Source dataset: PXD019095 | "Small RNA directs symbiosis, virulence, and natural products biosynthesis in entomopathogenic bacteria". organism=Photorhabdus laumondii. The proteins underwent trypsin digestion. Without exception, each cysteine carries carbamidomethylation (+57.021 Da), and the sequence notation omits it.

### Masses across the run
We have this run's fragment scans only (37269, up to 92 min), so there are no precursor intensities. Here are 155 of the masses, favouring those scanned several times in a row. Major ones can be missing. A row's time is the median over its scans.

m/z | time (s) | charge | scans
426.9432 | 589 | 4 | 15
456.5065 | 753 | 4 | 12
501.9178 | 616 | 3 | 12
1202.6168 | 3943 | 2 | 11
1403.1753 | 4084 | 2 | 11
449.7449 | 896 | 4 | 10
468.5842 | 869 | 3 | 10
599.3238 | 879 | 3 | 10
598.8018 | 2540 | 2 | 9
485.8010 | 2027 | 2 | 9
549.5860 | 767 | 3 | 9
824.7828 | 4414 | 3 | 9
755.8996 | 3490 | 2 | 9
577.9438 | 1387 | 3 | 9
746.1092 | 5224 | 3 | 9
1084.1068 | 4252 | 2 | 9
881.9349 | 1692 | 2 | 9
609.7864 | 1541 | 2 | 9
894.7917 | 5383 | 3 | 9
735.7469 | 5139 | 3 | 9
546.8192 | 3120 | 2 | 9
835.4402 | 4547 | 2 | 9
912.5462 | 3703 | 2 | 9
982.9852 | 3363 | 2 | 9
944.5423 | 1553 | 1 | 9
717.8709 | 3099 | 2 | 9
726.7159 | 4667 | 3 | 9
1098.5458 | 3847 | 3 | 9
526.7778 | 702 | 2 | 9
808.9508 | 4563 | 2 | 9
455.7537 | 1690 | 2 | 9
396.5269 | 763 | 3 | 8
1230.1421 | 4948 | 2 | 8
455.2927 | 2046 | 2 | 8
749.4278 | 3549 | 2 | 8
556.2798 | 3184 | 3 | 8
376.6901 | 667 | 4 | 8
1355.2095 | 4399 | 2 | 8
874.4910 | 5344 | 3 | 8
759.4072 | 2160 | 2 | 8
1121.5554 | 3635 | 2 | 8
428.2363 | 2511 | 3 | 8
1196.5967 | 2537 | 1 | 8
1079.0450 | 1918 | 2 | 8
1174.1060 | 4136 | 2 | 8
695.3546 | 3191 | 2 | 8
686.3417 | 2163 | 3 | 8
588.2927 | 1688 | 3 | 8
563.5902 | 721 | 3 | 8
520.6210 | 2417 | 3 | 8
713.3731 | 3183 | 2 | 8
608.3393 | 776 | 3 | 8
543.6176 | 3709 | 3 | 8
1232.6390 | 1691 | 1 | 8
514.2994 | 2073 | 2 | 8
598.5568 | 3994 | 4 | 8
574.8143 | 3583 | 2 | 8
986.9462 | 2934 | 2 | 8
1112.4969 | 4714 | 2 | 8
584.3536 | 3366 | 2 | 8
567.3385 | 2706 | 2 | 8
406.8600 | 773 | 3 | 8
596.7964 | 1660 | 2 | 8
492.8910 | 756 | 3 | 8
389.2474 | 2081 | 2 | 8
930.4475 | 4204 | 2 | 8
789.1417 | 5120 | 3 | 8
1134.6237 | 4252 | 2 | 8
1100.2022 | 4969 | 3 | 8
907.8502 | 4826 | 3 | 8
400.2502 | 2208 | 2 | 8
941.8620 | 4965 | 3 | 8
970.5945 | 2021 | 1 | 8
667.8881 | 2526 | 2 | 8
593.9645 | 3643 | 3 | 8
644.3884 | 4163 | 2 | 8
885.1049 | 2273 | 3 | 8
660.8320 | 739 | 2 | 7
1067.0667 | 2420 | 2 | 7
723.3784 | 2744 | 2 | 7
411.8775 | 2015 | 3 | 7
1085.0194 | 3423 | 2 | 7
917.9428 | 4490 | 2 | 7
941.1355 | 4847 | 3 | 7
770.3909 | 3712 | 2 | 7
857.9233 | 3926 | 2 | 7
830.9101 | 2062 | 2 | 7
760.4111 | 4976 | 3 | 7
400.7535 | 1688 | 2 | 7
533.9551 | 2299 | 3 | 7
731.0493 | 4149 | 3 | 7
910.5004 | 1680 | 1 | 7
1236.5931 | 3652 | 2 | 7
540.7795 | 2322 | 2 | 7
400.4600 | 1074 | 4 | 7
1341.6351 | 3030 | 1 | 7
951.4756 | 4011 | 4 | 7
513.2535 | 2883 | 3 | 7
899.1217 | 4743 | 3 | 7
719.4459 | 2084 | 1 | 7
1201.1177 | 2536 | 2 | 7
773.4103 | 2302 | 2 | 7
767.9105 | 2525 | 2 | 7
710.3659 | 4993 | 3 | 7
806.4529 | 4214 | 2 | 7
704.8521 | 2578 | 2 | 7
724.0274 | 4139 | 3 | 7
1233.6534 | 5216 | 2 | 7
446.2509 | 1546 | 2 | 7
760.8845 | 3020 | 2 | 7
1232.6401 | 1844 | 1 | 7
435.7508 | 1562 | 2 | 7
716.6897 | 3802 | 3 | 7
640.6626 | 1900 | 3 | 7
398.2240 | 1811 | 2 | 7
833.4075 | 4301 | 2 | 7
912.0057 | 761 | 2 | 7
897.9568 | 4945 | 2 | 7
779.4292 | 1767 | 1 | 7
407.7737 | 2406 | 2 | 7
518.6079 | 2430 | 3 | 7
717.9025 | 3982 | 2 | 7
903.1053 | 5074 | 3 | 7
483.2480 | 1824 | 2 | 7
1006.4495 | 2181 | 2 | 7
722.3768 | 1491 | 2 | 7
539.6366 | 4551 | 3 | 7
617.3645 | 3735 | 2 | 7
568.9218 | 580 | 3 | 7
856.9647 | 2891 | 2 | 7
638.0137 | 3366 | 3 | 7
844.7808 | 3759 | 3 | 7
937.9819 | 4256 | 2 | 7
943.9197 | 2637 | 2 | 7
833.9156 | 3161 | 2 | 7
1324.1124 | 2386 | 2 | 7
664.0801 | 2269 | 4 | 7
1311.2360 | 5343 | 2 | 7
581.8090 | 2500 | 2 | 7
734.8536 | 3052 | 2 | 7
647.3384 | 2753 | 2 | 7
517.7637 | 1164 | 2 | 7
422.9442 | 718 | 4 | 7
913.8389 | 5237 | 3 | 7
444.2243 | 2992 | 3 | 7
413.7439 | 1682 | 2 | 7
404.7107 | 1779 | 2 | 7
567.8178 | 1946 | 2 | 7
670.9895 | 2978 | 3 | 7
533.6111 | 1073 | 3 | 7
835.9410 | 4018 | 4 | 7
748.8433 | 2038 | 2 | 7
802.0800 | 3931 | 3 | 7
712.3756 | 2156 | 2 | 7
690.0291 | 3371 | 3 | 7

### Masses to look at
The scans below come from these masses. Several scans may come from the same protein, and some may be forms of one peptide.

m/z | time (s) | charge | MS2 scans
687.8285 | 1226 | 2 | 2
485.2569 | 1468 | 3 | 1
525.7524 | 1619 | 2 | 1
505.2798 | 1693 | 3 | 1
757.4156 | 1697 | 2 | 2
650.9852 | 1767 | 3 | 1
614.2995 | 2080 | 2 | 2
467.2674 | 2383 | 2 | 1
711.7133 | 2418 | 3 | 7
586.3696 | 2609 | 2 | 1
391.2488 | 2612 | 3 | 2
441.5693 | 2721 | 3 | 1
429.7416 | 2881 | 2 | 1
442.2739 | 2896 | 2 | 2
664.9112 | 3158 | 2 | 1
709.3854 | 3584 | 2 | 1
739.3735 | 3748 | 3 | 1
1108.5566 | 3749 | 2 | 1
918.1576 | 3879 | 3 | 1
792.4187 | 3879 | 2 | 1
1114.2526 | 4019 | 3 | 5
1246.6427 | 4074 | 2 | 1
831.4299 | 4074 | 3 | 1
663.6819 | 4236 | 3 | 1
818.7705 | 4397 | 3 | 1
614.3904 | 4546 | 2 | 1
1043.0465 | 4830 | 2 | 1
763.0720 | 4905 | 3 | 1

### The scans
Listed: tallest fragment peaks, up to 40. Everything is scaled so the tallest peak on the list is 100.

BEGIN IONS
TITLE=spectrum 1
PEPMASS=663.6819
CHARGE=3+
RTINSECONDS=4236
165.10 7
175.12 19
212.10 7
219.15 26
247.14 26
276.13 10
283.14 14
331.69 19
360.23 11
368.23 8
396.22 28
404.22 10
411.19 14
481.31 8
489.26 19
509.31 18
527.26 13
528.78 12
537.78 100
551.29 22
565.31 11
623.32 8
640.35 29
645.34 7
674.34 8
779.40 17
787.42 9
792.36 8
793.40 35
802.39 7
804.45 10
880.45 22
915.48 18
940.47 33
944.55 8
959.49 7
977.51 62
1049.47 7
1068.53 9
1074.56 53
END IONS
Matched peaks: {"y1": 175.12, "y3": 404.22, "y4": 551.29, "y6": 779.40, "y7": 880.45, "y8": 977.51, "y8++": 489.26, "y9": 1074.56, "y9++": 537.78, "b4": 396.22, "b5": 509.31, "b6": 640.35, "b7": 787.42, "b8": 915.48, "y8-H2O": 959.49, "y9-H2O++": 528.78, "b6-NH3": 623.32, "a4": 368.23, "a5": 481.31, "FQ internal": 276.13, "PAN internal": 283.14, "PPTD internal": 411.19, "PANIM internal": 527.26, "PANIMF internal": 674.34}
Assignment: LPANIMFQPPTDLFTQR
Reliability: very high, 99%
Protein: PAS domain-containing protein (GPY51_04705, A0A6L9JP81)
Probable co-eluting peptide: VFIMDDAEQFMPNYLR, charge 3, m/z 663.65; its peaks: b2 247.14, b3 360.23, y4 565.31, b7 792.36, y6 793.40, y7 940.47, b9 1049.47, y8 1068.53

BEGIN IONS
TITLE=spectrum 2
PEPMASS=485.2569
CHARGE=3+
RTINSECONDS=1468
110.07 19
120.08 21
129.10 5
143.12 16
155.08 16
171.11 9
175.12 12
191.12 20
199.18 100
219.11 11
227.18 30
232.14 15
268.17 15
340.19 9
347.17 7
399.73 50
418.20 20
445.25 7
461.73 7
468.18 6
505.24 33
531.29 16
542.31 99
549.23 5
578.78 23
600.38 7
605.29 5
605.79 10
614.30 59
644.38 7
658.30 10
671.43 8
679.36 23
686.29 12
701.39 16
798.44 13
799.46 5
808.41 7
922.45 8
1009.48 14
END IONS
Matched peaks: no assignments
Assignment: no confident match
A peptide near this m/z would explain some peaks: VAPGLIADGR, charge 2, m/z 484.78; its peaks: b2 171.11, y1 175.12, y2 232.14, b3 268.17, y3 347.17, y4 418.20, y5 531.29, y6 644.38, y7 701.39, y8 798.44

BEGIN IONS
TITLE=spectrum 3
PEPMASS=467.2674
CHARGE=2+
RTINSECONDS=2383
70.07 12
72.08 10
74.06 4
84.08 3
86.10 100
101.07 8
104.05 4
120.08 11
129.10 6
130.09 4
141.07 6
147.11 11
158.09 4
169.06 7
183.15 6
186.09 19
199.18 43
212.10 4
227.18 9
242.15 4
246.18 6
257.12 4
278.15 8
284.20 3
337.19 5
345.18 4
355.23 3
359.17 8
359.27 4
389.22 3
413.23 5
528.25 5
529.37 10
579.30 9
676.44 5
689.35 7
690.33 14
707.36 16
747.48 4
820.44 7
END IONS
Matched peaks: {"y1": 147.11, "y2": 278.15, "y5": 579.30, "y6": 707.36, "y7": 820.44, "b2": 227.18, "b3": 355.23, "y1-H2O": 129.10, "y1-NH3": 130.09, "y6-NH3": 690.33, "a2": 199.18, "IQ internal": 242.15, "Imm-K-NH3": 84.08, "Imm-L/I": 86.10, "Imm-Q": 101.07, "Imm-M": 104.05}
Assignment: IIQIGMMK
Reliability: very high, 99%
Protein: Zinc-binding dehydrogenase (GPY51_04005, A0A6L9JMU7)
Probable co-eluting peptide: ANAFAVIVK, charge 2, m/z 466.78; its peaks: b2 186.09, y2 246.18, b3 257.12, y3 359.27, y5 529.37, y6 676.44, y7 747.48

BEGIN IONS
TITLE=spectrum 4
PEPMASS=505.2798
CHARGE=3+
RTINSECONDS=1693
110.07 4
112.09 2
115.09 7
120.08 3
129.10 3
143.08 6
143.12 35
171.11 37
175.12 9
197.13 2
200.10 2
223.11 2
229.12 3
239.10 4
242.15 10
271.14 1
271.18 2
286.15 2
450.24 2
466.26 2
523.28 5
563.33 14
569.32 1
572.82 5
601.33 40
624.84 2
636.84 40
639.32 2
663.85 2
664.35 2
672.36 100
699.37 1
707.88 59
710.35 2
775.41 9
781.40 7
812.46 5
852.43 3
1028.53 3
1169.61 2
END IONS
Matched peaks: {"y1": 175.12, "y3": 450.24, "y4": 563.33, "y6": 775.41, "y7++": 466.26, "y8++": 523.28, "y9++": 572.82, "y10++": 601.33, "y11++": 636.84, "y12++": 672.36, "y13++": 707.88, "b2": 171.11, "b3": 242.15, "y2-NH3": 286.15, "y8-NH3": 1028.53, "y12-NH3++": 663.85, "y13-NH3++": 699.37, "a2": 143.12, "AA-CO internal": 115.09, "AA internal": 143.08, "AAG internal": 200.10, "DI internal": 229.12, "GVN internal": 271.14, "Imm-R-NH3": 112.09, "Imm-F": 120.08, "y12-NH3++ 13C": 664.35}
Assignment: VAAAGVNRPDIFQR
Reliability: very high, 99%
Protein: Zinc-binding dehydrogenase (GPY51_04005, A0A6L9JMU7)

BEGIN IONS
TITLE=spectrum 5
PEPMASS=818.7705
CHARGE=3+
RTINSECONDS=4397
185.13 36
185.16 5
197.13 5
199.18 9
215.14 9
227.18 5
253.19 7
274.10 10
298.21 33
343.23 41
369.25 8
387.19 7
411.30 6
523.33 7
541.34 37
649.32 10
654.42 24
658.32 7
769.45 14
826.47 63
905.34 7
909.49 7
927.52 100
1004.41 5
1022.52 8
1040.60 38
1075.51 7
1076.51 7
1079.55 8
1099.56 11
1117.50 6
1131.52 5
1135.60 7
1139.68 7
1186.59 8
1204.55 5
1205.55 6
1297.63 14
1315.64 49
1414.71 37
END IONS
Matched peaks: {"y3": 343.23, "y5": 541.34, "y6": 654.42, "y7": 769.45, "y8": 826.47, "y9": 927.52, "y10": 1040.60, "y11": 1139.68, "y21++": 1135.60, "b2": 185.13, "b3": 298.21, "b4": 411.30, "b10": 1099.56, "b11": 1186.59, "b12": 1315.64, "b12++": 658.32, "b13": 1414.71, "y5-H2O": 523.33, "b12-H2O": 1297.63, "b12-H2O++": 649.32, "PV internal": 197.13, "LL-CO internal": 199.18, "IT internal": 215.14, "LL internal": 227.18, "DAS internal": 274.10, "ALLA internal": 369.25, "ASEV internal": 387.19}
Assignment: IALLAMYHDASEVITGDLPTPVK
Reliability: very high, 99%
Protein: 5'-deoxynucleotidase plu3092 (plu3092, Q7N2I4)

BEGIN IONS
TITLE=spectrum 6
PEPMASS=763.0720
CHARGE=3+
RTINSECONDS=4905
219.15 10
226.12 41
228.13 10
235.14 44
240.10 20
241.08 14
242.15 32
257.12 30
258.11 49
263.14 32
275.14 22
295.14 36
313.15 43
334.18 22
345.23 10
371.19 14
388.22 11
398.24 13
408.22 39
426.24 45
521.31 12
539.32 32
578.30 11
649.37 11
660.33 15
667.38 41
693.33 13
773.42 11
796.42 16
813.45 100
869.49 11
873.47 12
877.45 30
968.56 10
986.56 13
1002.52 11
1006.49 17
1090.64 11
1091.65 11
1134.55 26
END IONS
Matched peaks: no assignments
Assignment: unknown

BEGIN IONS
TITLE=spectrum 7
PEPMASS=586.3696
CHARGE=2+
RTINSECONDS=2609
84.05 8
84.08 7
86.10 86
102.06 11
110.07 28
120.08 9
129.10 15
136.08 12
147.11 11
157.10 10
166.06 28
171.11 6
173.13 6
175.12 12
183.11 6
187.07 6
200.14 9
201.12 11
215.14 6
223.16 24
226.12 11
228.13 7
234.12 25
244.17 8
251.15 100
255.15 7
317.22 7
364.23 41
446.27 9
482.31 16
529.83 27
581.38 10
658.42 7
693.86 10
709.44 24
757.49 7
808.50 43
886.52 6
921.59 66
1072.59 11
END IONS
Matched peaks: {"y1": 175.12, "y5": 581.38, "y6": 709.44, "y7": 808.50, "y8": 921.59, "y9++": 529.83, "b2": 251.15, "b3": 364.23, "y2-NH3": 255.15, "a2": 223.16, "VQ-CO internal": 200.14, "VQ internal": 228.13, "Imm-Q-NH3": 84.05, "Imm-L/I": 86.10, "Imm-H": 110.07}
Assignment: LHLVQVPLPR
Reliability: very high, 99%
Protein: Zinc-binding dehydrogenase (GPY51_04005, A0A6L9JMU7)

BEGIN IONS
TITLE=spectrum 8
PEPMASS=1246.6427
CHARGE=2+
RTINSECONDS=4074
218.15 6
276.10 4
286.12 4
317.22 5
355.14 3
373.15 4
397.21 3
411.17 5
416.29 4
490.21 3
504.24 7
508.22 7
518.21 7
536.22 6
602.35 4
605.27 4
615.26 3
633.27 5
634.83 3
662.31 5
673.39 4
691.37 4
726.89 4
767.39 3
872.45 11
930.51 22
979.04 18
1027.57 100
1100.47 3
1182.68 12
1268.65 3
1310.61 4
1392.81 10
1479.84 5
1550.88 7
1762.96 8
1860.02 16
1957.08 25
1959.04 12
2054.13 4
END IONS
Matched peaks: {"y2": 218.15, "y3": 317.22, "y4": 416.29, "y6": 602.35, "y7": 673.39, "y12": 1182.68, "y14": 1392.81, "y15": 1479.84, "y16": 1550.88, "y18": 1762.96, "y19": 1860.02, "y19++": 930.51, "y20": 1957.08, "y20++": 979.04, "y21": 2054.13, "y21++": 1027.57, "b3": 276.10, "b5": 536.22, "b6": 633.27, "b11": 1100.47, "b13": 1310.61, "b5-H2O": 518.21, "b6-H2O": 615.26, "a5": 508.22, "a6": 605.27, "PGLE internal": 397.21, "PPPPD internal": 504.24}
Assignment: MGSYPPPPDASPLPGLEIAGEVVAK
Reliability: very high, 99%
Protein: Zinc-binding dehydrogenase (GPY51_04005, A0A6L9JMU7)

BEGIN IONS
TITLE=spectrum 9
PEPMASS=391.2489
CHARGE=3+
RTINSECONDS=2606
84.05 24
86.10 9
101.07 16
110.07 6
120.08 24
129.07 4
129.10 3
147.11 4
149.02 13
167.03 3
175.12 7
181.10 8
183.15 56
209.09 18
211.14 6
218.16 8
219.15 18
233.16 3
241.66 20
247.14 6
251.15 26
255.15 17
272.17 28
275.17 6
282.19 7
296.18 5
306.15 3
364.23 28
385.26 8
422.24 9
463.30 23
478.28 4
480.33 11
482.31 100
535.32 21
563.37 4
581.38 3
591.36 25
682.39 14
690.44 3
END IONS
The same neutral mass as scan 7, in a different charge state and at about the same time. Shared peaks include that scan's b2, b3, y1 and y5.
Matched peaks: {"y1": 175.12, "y2": 272.17, "y3": 385.26, "y4": 482.31, "y4++": 241.66, "y5": 581.38, "b2": 251.15, "b3": 364.23, "b4": 463.30, "b5": 591.36, "b5++": 296.18, "b6": 690.44, "y2-NH3": 255.15, "a5": 563.37, "PL-CO internal": 183.15, "PL internal": 211.14, "HLVQ internal": 478.28, "Imm-Q-NH3": 84.05, "Imm-L/I": 86.10, "Imm-Q": 101.07, "Imm-H": 110.07}
Assignment: LHLVQVPLPR
Reliability: very high, 99%
Protein: Zinc-binding dehydrogenase (GPY51_04005, A0A6L9JMU7)

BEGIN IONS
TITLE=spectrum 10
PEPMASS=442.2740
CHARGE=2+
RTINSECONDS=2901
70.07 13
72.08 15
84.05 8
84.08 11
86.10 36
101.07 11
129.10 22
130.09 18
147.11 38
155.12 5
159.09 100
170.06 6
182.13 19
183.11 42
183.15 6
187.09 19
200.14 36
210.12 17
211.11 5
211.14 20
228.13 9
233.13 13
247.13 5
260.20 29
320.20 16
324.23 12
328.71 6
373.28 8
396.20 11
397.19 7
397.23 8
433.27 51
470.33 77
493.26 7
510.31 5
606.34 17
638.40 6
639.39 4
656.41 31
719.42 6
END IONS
Matched peaks: {"y1": 147.11, "y2": 260.20, "y3": 373.28, "y4": 470.33, "y5": 656.41, "y5++": 328.71, "b2": 228.13, "y1-H2O": 129.10, "y1-NH3": 130.09, "y5-NH3++": 320.20, "b2-H2O": 210.12, "b2-NH3": 211.11, "b3-H2O": 396.20, "b3-NH3": 397.19, "b4-H2O": 493.26, "b5-H2O": 606.34, "b6-H2O": 719.42, "a1": 101.07, "a2": 200.14, "precursor-H2O++": 433.27, "PL-CO internal": 183.15, "PL internal": 211.14, "PLL internal": 324.23, "WPLL internal": 510.31, "Imm-P": 70.07, "Imm-V": 72.08, "Imm-Q-NH3": 84.05, "Imm-K-NH3": 84.08, "Imm-L/I": 86.10, "Imm-W": 159.09}
Assignment: QVWPLLK
Reliability: very high, 99%
Protein: Zinc-binding dehydrogenase (GPY51_04005, A0A6L9JMU7)

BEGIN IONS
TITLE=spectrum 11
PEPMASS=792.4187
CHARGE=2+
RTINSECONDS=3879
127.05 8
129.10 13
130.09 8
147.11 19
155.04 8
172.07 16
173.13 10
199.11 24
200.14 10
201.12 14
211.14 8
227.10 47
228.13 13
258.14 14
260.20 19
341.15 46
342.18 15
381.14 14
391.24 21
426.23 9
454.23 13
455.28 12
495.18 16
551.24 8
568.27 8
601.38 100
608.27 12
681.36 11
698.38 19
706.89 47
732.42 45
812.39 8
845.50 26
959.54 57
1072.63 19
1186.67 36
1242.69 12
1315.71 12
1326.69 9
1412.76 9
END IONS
Matched peaks: {"y1": 147.11, "y2": 260.20, "y3": 391.24, "y5": 601.38, "y6": 732.42, "y7": 845.50, "y8": 959.54, "y9": 1072.63, "y10": 1186.67, "y11": 1315.71, "y12": 1412.76, "y12++": 706.89, "b2": 172.07, "y1-H2O": 129.10, "y1-NH3": 130.09, "y12-NH3++": 698.38, "b2-NH3": 155.04, "b4-NH3": 381.14, "b5-NH3": 495.18, "b6-NH3": 608.27, "PE-CO internal": 199.11, "NL-CO internal": 200.14, "PL internal": 211.14, "PE internal": 227.10, "NL internal": 228.13, "NPE internal": 341.15, "NLN internal": 342.18, "PENL internal": 454.23, "LMPL internal": 455.28, "PENLN internal": 568.27, "PENLNL internal": 681.36}
Assignment: GNPENLNLMPLMLK
Reliability: very high, 99%
Protein: Zinc-binding dehydrogenase (GPY51_04005, A0A6L9JMU7)

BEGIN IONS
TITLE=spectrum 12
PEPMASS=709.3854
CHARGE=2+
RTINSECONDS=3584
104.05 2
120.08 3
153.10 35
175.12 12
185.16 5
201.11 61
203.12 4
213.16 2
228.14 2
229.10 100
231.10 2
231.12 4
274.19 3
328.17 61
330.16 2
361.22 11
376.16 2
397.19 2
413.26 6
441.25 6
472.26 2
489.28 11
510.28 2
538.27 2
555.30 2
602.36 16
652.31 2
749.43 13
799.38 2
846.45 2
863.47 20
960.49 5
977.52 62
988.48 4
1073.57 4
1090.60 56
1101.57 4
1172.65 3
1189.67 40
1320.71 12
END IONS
Matched peaks: no assignments
Assignment: unknown

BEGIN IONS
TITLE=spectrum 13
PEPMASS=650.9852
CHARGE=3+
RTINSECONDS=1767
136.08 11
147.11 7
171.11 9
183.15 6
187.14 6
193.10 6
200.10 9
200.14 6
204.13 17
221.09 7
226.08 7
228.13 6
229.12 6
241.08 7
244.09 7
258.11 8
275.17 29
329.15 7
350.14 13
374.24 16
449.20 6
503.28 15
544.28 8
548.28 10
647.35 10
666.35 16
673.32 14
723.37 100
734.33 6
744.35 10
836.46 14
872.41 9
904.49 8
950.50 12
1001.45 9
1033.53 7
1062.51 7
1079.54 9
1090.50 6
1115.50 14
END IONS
Matched peaks: no assignments
Assignment: unknown

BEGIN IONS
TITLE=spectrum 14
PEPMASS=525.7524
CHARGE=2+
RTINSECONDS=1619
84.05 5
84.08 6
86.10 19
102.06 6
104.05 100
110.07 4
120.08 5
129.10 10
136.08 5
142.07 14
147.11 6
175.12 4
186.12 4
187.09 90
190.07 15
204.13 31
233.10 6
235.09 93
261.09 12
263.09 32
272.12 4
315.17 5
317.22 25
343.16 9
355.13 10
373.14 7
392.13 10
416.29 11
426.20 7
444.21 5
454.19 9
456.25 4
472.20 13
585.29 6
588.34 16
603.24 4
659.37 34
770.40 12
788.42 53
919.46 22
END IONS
Matched peaks: {"y1": 147.11, "y2": 204.13, "y3": 317.22, "y4": 416.29, "y6": 588.34, "y7": 659.37, "y8": 788.42, "y9": 919.46, "b2": 263.09, "b3": 392.13, "y1-H2O": 129.10, "y2-H2O": 186.12, "y8-H2O": 770.40, "a2": 235.09, "ME-CO internal": 233.10, "ME internal": 261.09, "GDV internal": 272.12, "AGDV internal": 343.16, "EAGD internal": 373.14, "Imm-E-H2O": 84.05, "Imm-K-NH3": 84.08, "Imm-L/I": 86.10, "Imm-E": 102.06, "Imm-M": 104.05}
Assignment: MMEAGDVIGK
Reliability: very high, 99%
Protein: Zinc-binding dehydrogenase (GPY51_04005, A0A6L9JMU7)

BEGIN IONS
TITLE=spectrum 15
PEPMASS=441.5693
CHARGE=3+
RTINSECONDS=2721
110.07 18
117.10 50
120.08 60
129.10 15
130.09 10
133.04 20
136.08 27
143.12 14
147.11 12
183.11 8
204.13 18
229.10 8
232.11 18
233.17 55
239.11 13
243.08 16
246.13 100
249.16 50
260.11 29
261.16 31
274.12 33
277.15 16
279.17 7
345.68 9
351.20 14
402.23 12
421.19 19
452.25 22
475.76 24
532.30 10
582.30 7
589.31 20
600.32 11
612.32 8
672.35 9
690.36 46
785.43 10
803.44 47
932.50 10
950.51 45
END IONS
Matched peaks: {"y1": 147.11, "y2": 204.13, "y3": 351.20, "y4": 452.25, "y5": 589.31, "y6": 690.36, "y6++": 345.68, "y7": 803.44, "y7++": 402.23, "y8": 950.51, "y8++": 475.76, "y9++": 532.30, "y10++": 612.32, "b2": 260.11, "y1-H2O": 129.10, "y1-NH3": 130.09, "y6-H2O": 672.35, "y7-H2O": 785.43, "y8-H2O": 932.50, "a2": 232.11, "LF-CO internal": 233.17, "TH internal": 239.11, "CL-CO internal": 246.13, "LF internal": 261.16, "CL internal": 274.12, "CLF internal": 421.19, "Imm-H": 110.07, "Imm-F": 120.08, "Imm-C(cam)": 133.04}
Assignment: VCLFLTHTFGK
Reliability: very high, 99%
Protein: PAS domain-containing protein (GPY51_04705, A0A6L9JP81)

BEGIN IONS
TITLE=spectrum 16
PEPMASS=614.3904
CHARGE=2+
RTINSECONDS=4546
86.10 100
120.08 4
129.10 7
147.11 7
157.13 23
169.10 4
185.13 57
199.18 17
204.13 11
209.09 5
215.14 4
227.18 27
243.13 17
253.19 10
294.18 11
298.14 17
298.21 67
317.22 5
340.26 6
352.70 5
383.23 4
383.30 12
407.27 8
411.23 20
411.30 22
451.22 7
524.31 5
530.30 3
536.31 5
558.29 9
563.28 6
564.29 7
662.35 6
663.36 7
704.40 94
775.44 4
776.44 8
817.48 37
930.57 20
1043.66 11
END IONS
Matched peaks: {"y1": 147.11, "y2": 294.18, "y3": 407.27, "y4": 536.31, "y6": 704.40, "y6++": 352.70, "y7": 817.48, "y8": 930.57, "y9": 1043.66, "b2": 185.13, "b3": 298.21, "b4": 411.30, "y1-H2O": 129.10, "a2": 157.13, "a4": 383.30, "PA internal": 169.10, "LL-CO internal": 199.18, "EL-CO internal": 215.14, "LL internal": 227.18, "EL internal": 243.13, "PAE internal": 298.14, "LLI internal": 340.26, "IPAE internal": 411.23, "PAELF internal": 558.29, "Imm-L/I": 86.10, "Imm-F": 120.08}
Assignment: LALLIPAELFK
Reliability: very high, 99%
Protein: Na+/H+ antiporter NhaC (nhaC, A0A6L9JNR4)

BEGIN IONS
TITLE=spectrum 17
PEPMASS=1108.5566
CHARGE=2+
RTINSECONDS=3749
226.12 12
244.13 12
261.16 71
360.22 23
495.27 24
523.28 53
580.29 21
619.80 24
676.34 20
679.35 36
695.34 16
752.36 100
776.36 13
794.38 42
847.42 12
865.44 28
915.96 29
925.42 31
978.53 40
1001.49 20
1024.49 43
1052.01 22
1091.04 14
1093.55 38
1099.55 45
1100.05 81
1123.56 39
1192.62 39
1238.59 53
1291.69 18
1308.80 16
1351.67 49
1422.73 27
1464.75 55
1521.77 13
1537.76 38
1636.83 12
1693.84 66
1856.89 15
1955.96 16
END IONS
Matched peaks: {"y2": 261.16, "y3": 360.22, "y6": 695.34, "y7": 752.36, "y8": 865.44, "y9": 978.53, "y10": 1093.55, "y11": 1192.62, "y12": 1291.69, "y13": 1422.73, "y14": 1537.76, "y15": 1636.83, "y17++": 915.96, "y19++": 1001.49, "y20++": 1052.01, "b6": 580.29, "b7": 679.35, "b8": 794.38, "b9": 925.42, "b10": 1024.49, "b11": 1123.56, "b12": 1238.59, "b12++": 619.80, "b13": 1351.67, "b13++": 676.34, "b14": 1464.75, "b15": 1521.77, "b17++": 847.42, "b18": 1856.89, "b19": 1955.96, "y2-NH3": 244.13, "b8-H2O": 776.36, "precursor-H2O++": 1099.55, "precursor-NH3++": 1100.05}
Assignment: ITGNHGVDMVVDLIGGDYVNK
Reliability: very high, 99%
Protein: Zinc-binding dehydrogenase (GPY51_04005, A0A6L9JMU7)

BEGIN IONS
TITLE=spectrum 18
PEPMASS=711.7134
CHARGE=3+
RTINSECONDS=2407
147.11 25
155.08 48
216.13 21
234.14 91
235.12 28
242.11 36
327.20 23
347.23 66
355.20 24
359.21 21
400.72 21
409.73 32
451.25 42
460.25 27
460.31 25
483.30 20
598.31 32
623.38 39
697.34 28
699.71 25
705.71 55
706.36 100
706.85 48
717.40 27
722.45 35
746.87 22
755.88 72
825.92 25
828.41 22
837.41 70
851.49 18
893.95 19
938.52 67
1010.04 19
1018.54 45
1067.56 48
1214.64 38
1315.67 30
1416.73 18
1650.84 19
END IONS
Matched peaks: no assignments
Assignment: unassigned

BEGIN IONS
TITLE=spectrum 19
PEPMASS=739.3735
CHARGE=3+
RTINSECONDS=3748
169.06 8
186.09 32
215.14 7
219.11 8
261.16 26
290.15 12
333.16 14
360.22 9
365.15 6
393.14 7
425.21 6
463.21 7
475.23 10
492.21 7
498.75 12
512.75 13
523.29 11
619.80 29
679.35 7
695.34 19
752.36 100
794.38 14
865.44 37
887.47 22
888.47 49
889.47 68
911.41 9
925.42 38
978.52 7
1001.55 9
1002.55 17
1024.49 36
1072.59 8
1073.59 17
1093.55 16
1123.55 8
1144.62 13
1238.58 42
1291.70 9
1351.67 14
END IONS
Same neutral mass as scan 17, in a different charge state and at about the same time. Recurring here: scan 17's y2, y3, y6, y7, y8, y9, y10 and y12.
Matched peaks: {"y2": 261.16, "y3": 360.22, "y4": 523.29, "y6": 695.34, "y7": 752.36, "y8": 865.44, "y9": 978.52, "y10": 1093.55, "y12": 1291.70, "b2": 215.14, "b7": 679.35, "b8": 794.38, "b9": 925.42, "b9++": 463.21, "b10": 1024.49, "b10++": 512.75, "b11": 1123.55, "b12": 1238.58, "b12++": 619.80, "b13": 1351.67, "GGDY internal": 393.14, "DYVN internal": 492.21}
Assignment: ITGNHGVDMVVDLIGGDYVNK
Reliability: very high, 99%
Protein: Zinc-binding dehydrogenase (GPY51_04005, A0A6L9JMU7)

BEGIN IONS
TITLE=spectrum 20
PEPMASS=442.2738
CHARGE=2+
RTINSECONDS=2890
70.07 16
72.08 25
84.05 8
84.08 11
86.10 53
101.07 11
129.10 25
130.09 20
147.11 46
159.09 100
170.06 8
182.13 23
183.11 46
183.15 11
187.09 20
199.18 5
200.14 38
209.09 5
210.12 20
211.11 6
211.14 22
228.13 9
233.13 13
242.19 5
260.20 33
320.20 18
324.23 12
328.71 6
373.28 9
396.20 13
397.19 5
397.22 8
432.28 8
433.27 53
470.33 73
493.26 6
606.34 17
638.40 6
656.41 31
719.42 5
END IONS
Same precursor as scan 10 and at about the same time. Shared peaks include that scan's b2, y1, y2, y3, y4, y5 and y5++.
Matched peaks: {"y1": 147.11, "y2": 260.20, "y3": 373.28, "y4": 470.33, "y5": 656.41, "y5++": 328.71, "b2": 228.13, "y1-H2O": 129.10, "y1-NH3": 130.09, "y2-H2O": 242.19, "y5-NH3++": 320.20, "b2-H2O": 210.12, "b2-NH3": 211.11, "b3-H2O": 396.20, "b3-NH3": 397.19, "b4-H2O": 493.26, "b5-H2O": 606.34, "b6-H2O": 719.42, "a1": 101.07, "a2": 200.14, "precursor-H2O++": 433.27, "PL-CO internal": 183.15, "PL internal": 211.14, "PLL internal": 324.23, "WPL internal": 397.22, "Imm-P": 70.07, "Imm-V": 72.08, "Imm-Q-NH3": 84.05, "Imm-K-NH3": 84.08, "Imm-L/I": 86.10, "Imm-W": 159.09}
Assignment: QVWPLLK
Reliability: very high, 99%
Protein: Zinc-binding dehydrogenase (GPY51_04005, A0A6L9JMU7)

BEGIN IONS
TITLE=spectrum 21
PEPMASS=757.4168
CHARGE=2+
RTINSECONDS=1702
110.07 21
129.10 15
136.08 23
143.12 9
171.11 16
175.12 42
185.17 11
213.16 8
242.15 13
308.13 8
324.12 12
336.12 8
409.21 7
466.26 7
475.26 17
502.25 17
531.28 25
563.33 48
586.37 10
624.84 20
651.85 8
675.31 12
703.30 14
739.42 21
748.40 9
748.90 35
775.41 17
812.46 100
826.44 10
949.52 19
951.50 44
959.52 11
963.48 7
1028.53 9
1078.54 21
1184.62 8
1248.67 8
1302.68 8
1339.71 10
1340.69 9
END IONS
The same neutral mass as scan 4, at another charge and at about the same time. The peaks in common include that scan's b2, b3, y1, y4, y6 and y7++.
Matched peaks: {"y1": 175.12, "y4": 563.33, "y6": 775.41, "y7++": 466.26, "b2": 171.11, "b3": 242.15, "b8": 739.42, "b10": 951.50, "b13": 1339.71, "y8-NH3": 1028.53, "y10-NH3": 1184.62, "a2": 143.12, "precursor-NH3++": 748.90, "b13 13C": 1340.69}
Assignment: VAAAGVNRPDIFQR
Reliability: high, 90%
Protein: Zinc-binding dehydrogenase (GPY51_04005, A0A6L9JMU7)

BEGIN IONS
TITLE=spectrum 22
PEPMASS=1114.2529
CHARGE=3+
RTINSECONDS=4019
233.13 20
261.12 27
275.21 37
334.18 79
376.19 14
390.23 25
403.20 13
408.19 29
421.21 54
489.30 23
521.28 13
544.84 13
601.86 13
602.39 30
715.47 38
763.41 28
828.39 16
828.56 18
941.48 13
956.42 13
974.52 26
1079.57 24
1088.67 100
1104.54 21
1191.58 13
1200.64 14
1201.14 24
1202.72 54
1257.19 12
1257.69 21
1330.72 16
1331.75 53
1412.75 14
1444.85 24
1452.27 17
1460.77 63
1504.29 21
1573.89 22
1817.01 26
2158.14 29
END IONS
Matched peaks: no assignments
Assignment: no reliable match

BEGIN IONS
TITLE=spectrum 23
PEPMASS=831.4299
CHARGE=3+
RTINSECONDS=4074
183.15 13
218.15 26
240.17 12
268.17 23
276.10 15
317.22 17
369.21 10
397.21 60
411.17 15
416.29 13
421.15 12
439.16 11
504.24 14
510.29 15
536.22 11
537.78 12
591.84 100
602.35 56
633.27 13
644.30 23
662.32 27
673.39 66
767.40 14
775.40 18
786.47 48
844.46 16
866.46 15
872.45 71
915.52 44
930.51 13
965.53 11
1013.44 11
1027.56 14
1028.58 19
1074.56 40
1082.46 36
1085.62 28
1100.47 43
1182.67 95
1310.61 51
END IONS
Same neutral mass as scan 8, at another charge and at about the same time. Shared peaks include that scan's y2, y3, y4, y6, y7, y12, y19++ and y21++.
Matched peaks: {"y2": 218.15, "y3": 317.22, "y4": 416.29, "y6": 602.35, "y7": 673.39, "y8": 786.47, "y9": 915.52, "y11": 1085.62, "y12": 1182.67, "y12++": 591.84, "y19++": 930.51, "y21++": 1027.56, "b3": 276.10, "b4": 439.16, "b5": 536.22, "b6": 633.27, "b10": 1013.44, "b11": 1100.47, "b13": 1310.61, "b4-H2O": 421.15, "b11-H2O": 1082.46, "a4": 411.17, "LPG internal": 268.17, "ASPL internal": 369.21, "PGLE internal": 397.21, "PPPPD internal": 504.24, "PGLEI internal": 510.29}
Assignment: MGSYPPPPDASPLPGLEIAGEVVAK
Reliability: very high, 99%
Protein: Zinc-binding dehydrogenase (GPY51_04005, A0A6L9JMU7)

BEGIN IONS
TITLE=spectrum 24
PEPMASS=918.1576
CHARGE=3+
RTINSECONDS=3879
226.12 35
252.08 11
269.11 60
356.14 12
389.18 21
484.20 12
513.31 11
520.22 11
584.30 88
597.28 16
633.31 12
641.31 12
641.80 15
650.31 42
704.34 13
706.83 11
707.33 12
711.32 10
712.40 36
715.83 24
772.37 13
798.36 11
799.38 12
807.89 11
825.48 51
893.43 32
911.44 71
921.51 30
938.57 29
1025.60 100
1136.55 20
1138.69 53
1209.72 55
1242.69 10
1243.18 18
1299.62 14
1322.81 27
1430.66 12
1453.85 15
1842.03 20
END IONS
Matched peaks: {"y6": 584.30, "y7": 712.40, "y8": 825.48, "y9": 938.57, "y10": 1025.60, "y10++": 513.31, "y11": 1138.69, "y12": 1209.72, "y13": 1322.81, "y14": 1453.85, "y17": 1842.03, "y17++": 921.51, "y23++": 1242.69, "b2": 269.11, "b3": 356.14, "b4": 484.20, "b5": 597.28, "b6": 711.32, "b7": 798.36, "b8": 911.44, "b10": 1136.55, "b11": 1299.62, "b11++": 650.31, "b12": 1430.66, "b12++": 715.83, "b13++": 772.37, "b14++": 807.89, "b8-H2O": 893.43, "b11-H2O++": 641.31, "b11-NH3++": 641.80, "b12-H2O++": 706.83, "b14-NH3++": 799.38, "PQ internal": 226.12, "PQY internal": 389.18, "PQYM internal": 520.22, "PQYML internal": 633.31, "PQYMLA internal": 704.34, "b12-H2O++ 13C": 707.33, "y23++ 13C": 1243.18}
Assignment: MHSQINSLPQYMLAISIIKPGGPEK
Reliability: very high, 99%
Protein: Zinc-binding dehydrogenase (GPY51_04005, A0A6L9JMU7)

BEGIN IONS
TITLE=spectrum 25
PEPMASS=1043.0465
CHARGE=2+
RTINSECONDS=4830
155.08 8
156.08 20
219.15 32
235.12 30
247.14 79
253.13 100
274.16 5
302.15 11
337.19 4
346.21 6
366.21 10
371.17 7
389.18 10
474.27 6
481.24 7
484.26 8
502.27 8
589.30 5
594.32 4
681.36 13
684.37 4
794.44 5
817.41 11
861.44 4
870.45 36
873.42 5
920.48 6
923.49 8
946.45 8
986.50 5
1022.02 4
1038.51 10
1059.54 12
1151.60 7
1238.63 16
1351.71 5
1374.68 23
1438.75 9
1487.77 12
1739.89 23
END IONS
Matched peaks: {"y1": 156.08, "y2": 253.13, "y3": 366.21, "y4": 481.24, "y5": 594.32, "y6": 681.36, "y7": 794.44, "y8": 923.49, "y9": 1038.51, "y10": 1151.60, "y11": 1238.63, "y12": 1351.71, "y13": 1438.75, "y16": 1739.89, "y16++": 870.45, "b2": 247.14, "b3": 346.21, "y2-H2O": 235.12, "y16-H2O++": 861.44, "a2": 219.15, "PG internal": 155.08, "PGF internal": 302.15, "PGFS internal": 389.18, "PGFSL internal": 502.27, "PGFSLS internal": 589.30}
Assignment: VFVPGFSLSLDEISLDIPH
Reliability: very high, 99%
Protein: 5'-deoxynucleotidase plu3092 (plu3092, Q7N2I4)

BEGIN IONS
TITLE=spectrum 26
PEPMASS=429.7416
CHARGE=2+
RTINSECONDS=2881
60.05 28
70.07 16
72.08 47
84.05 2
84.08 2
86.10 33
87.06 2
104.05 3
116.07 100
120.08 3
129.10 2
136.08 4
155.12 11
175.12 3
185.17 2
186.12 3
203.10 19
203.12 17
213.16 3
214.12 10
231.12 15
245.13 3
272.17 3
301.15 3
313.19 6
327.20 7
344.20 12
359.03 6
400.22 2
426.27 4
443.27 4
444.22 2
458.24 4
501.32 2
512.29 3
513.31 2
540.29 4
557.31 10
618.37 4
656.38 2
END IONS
Matched peaks: {"y1": 116.07, "y2": 203.10, "b2": 231.12, "b3": 344.20, "b4": 443.27, "b5": 557.31, "b6": 656.38, "b5-NH3": 540.29, "a2": 203.12, "LV-CO internal": 185.17, "VN-CO internal": 186.12, "LV internal": 213.16, "VN internal": 214.12, "ML internal": 245.13, "NVS internal": 301.15, "VNV internal": 313.19, "LVN internal": 327.20, "VNVS internal": 400.22, "LVNV internal": 426.27, "MLVN internal": 458.24, "Imm-S": 60.05, "Imm-P": 70.07, "Imm-V": 72.08, "Imm-L/I": 86.10, "Imm-N": 87.06, "Imm-M": 104.05}
Assignment: VMLVNVSP
Reliability: very high, 99%
Protein: Zinc-binding dehydrogenase (GPY51_04005, A0A6L9JMU7)

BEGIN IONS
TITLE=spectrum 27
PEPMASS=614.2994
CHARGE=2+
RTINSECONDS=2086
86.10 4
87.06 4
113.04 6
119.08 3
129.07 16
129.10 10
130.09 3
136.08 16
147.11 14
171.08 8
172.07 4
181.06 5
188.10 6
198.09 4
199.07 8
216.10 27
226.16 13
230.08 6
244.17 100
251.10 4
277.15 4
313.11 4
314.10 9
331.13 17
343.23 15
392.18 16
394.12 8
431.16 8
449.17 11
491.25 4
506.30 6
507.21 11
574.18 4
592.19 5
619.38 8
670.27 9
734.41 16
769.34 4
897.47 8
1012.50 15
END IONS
Matched peaks: {"y1": 147.11, "y2": 244.17, "y3": 343.23, "y4": 506.30, "y5": 619.38, "y6": 734.41, "y7": 897.47, "y8": 1012.50, "b2": 216.10, "b3": 331.13, "y1-H2O": 129.10, "y1-NH3": 130.09, "y2-H2O": 226.16, "b2-H2O": 198.09, "b2-NH3": 199.07, "b3-H2O": 313.11, "b3-NH3": 314.10, "b5-NH3": 592.19, "a2": 188.10, "ND internal": 230.08, "LY internal": 277.15, "YDL internal": 392.18, "DYD internal": 394.12, "DLYV internal": 491.25, "DYDL internal": 507.21, "Imm-L/I": 86.10, "Imm-N": 87.06, "Imm-Y": 136.08}
Assignment: TNDYDLYVPK
Reliability: very high, 99%
Protein: PAS domain-containing protein (GPY51_04705, A0A6L9JP81)

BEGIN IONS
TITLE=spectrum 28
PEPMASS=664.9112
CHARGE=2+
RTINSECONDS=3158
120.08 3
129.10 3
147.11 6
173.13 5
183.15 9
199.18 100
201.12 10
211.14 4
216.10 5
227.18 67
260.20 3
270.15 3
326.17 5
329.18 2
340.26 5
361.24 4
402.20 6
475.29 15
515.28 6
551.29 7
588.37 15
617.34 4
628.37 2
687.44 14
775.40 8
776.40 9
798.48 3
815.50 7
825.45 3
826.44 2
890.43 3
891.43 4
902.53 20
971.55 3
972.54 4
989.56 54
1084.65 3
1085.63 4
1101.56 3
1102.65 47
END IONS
Matched peaks: {"y1": 147.11, "y2": 260.20, "y3": 361.24, "y4": 475.29, "y5": 588.37, "y6": 687.44, "y7": 815.50, "y8": 902.53, "y9": 989.56, "y10": 1102.65, "b2": 227.18, "b3": 340.26, "y1-H2O": 129.10, "y7-NH3": 798.48, "y9-H2O": 971.55, "y9-NH3": 972.54, "y10-H2O": 1084.65, "y10-NH3": 1085.63, "a2": 199.18, "IS-CO internal": 173.13, "IS internal": 201.12, "SQ internal": 216.10, "INT internal": 329.18, "SSQV internal": 402.20}
Assignment: LIISSQVINTLK
Reliability: very high, 99%
Protein: PAS domain-containing protein (GPY51_04705, A0A6L9JP81)

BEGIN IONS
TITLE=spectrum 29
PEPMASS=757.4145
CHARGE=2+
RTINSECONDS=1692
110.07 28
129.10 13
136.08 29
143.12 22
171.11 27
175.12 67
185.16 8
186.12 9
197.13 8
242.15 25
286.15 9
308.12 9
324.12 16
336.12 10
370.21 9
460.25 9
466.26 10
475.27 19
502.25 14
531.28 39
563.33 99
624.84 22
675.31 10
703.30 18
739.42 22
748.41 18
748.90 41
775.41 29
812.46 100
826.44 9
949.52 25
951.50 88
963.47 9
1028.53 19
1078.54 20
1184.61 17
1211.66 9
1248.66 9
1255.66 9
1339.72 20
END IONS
The same neutral mass as scan 4, at another charge and at about the same time. The peaks in common include that scan's b2, b3, y1, y4, y6 and y7++.
Matched peaks: {"y1": 175.12, "y4": 563.33, "y6": 775.41, "y7++": 466.26, "b2": 171.11, "b3": 242.15, "b5": 370.21, "b8": 739.42, "b10": 951.50, "b12": 1211.66, "b13": 1339.72, "y2-NH3": 286.15, "y8-NH3": 1028.53, "y10-NH3": 1184.61, "y11-NH3": 1255.66, "a2": 143.12, "precursor-H2O++": 748.41, "precursor-NH3++": 748.90}
Assignment: VAAAGVNRPDIFQR
Reliability: very high, 99%
Protein: Zinc-binding dehydrogenase (GPY51_04005, A0A6L9JMU7)

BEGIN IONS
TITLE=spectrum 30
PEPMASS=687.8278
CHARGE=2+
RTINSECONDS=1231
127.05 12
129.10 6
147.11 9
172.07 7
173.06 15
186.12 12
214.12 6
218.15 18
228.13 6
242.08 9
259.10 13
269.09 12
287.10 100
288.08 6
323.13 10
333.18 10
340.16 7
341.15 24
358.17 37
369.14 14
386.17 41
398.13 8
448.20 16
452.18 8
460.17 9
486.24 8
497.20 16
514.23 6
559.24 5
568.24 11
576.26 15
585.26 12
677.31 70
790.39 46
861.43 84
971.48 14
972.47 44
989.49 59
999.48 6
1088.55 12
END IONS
Matched peaks: no assignments
Assignment: unassigned

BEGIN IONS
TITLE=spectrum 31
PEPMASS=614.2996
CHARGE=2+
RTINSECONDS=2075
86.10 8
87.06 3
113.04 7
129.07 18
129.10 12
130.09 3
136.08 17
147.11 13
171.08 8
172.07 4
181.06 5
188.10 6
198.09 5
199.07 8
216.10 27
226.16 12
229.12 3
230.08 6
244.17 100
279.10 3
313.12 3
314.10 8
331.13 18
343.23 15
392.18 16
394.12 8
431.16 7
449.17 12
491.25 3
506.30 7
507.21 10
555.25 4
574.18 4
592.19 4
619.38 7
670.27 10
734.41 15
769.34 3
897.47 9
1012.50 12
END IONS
The same precursor as scan 27 and at about the same time. Shared peaks include scan 27's y1, y2, y3, y4, y5, y6, y7 and y8.
Matched peaks: {"y1": 147.11, "y2": 244.17, "y3": 343.23, "y4": 506.30, "y5": 619.38, "y6": 734.41, "y7": 897.47, "y8": 1012.50, "b2": 216.10, "b3": 331.13, "y1-H2O": 129.10, "y1-NH3": 130.09, "y2-H2O": 226.16, "b2-H2O": 198.09, "b2-NH3": 199.07, "b3-H2O": 313.12, "b3-NH3": 314.10, "b5-NH3": 592.19, "a2": 188.10, "DL internal": 229.12, "ND internal": 230.08, "DY internal": 279.10, "YDL internal": 392.18, "DYD internal": 394.12, "DLYV internal": 491.25, "DYDL internal": 507.21, "YDLY internal": 555.25, "Imm-L/I": 86.10, "Imm-N": 87.06, "Imm-Y": 136.08}
Assignment: TNDYDLYVPK
Reliability: very high, 99%
Protein: PAS domain-containing protein (GPY51_04705, A0A6L9JP81)

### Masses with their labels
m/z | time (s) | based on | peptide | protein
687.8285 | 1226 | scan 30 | unassigned | -
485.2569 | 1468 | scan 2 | unassigned | -
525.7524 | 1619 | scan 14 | MMEAGDVIGK | Zinc-binding dehydrogenase (A0A6L9JMU7)
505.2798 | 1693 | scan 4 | VAAAGVNRPDIFQR | Zinc-binding dehydrogenase (A0A6L9JMU7)
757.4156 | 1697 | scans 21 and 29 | VAAAGVNRPDIFQR | Zinc-binding dehydrogenase (A0A6L9JMU7)
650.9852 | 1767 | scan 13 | unassigned | -
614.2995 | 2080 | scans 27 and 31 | TNDYDLYVPK | PAS domain-containing protein (A0A6L9JP81)
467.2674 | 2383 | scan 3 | IIQIGMMK | Zinc-binding dehydrogenase (A0A6L9JMU7)
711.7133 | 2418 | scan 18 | unassigned | -
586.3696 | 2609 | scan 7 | LHLVQVPLPR | Zinc-binding dehydrogenase (A0A6L9JMU7)
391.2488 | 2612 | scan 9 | LHLVQVPLPR | Zinc-binding dehydrogenase (A0A6L9JMU7)
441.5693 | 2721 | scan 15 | VCLFLTHTFGK | PAS domain-containing protein (A0A6L9JP81)
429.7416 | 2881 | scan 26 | VMLVNVSP | Zinc-binding dehydrogenase (A0A6L9JMU7)
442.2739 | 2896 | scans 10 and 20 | QVWPLLK | Zinc-binding dehydrogenase (A0A6L9JMU7)
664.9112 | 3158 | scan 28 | LIISSQVINTLK | PAS domain-containing protein (A0A6L9JP81)
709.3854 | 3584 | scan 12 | unassigned | -
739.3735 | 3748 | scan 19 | ITGNHGVDMVVDLIGGDYVNK | Zinc-binding dehydrogenase (A0A6L9JMU7)
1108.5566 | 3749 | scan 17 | ITGNHGVDMVVDLIGGDYVNK | Zinc-binding dehydrogenase (A0A6L9JMU7)
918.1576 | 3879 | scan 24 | MHSQINSLPQYMLAISIIKPGGPEK | Zinc-binding dehydrogenase (A0A6L9JMU7)
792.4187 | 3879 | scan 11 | GNPENLNLMPLMLK | Zinc-binding dehydrogenase (A0A6L9JMU7)
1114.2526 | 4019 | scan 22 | unassigned | -
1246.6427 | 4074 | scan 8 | MGSYPPPPDASPLPGLEIAGEVVAK | Zinc-binding dehydrogenase (A0A6L9JMU7)
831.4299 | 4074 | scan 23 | MGSYPPPPDASPLPGLEIAGEVVAK | Zinc-binding dehydrogenase (A0A6L9JMU7)
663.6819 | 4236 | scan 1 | LPANIMFQPPTDLFTQR | PAS domain-containing protein (A0A6L9JP81)
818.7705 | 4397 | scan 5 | IALLAMYHDASEVITGDLPTPVK | plu3092
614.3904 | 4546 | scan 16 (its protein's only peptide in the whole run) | LALLIPAELFK | nhaC (rests on one peptide)
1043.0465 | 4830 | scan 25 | VFVPGFSLSLDEISLDIPH | plu3092
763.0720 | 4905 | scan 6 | unassigned | -

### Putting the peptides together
- Scans 1, 15, 27, 28 and 31: 4 peptides of PAS domain-containing protein (GPY51_04705, A0A6L9JP81). These scans cover residues 5-16, 83-93, 137-153 and 206-215 of its 226 residues.
- Scans 3, 4, 7, 8, 9, 10, 11, 14, 17, 19, 20, 21, 23, 24, 26 and 29: 10 peptides of Zinc-binding dehydrogenase (GPY51_04005, A0A6L9JMU7). These scans cover residues 1-35, 45-83, 213-233, 244-265, 292-298 and 321-338 of its 338 residues.
- Scans 5 and 25: 2 peptides of 5'-deoxynucleotidase plu3092 (plu3092, Q7N2I4). These scans cover residues 59-81 and 179-197 of its 197 residues.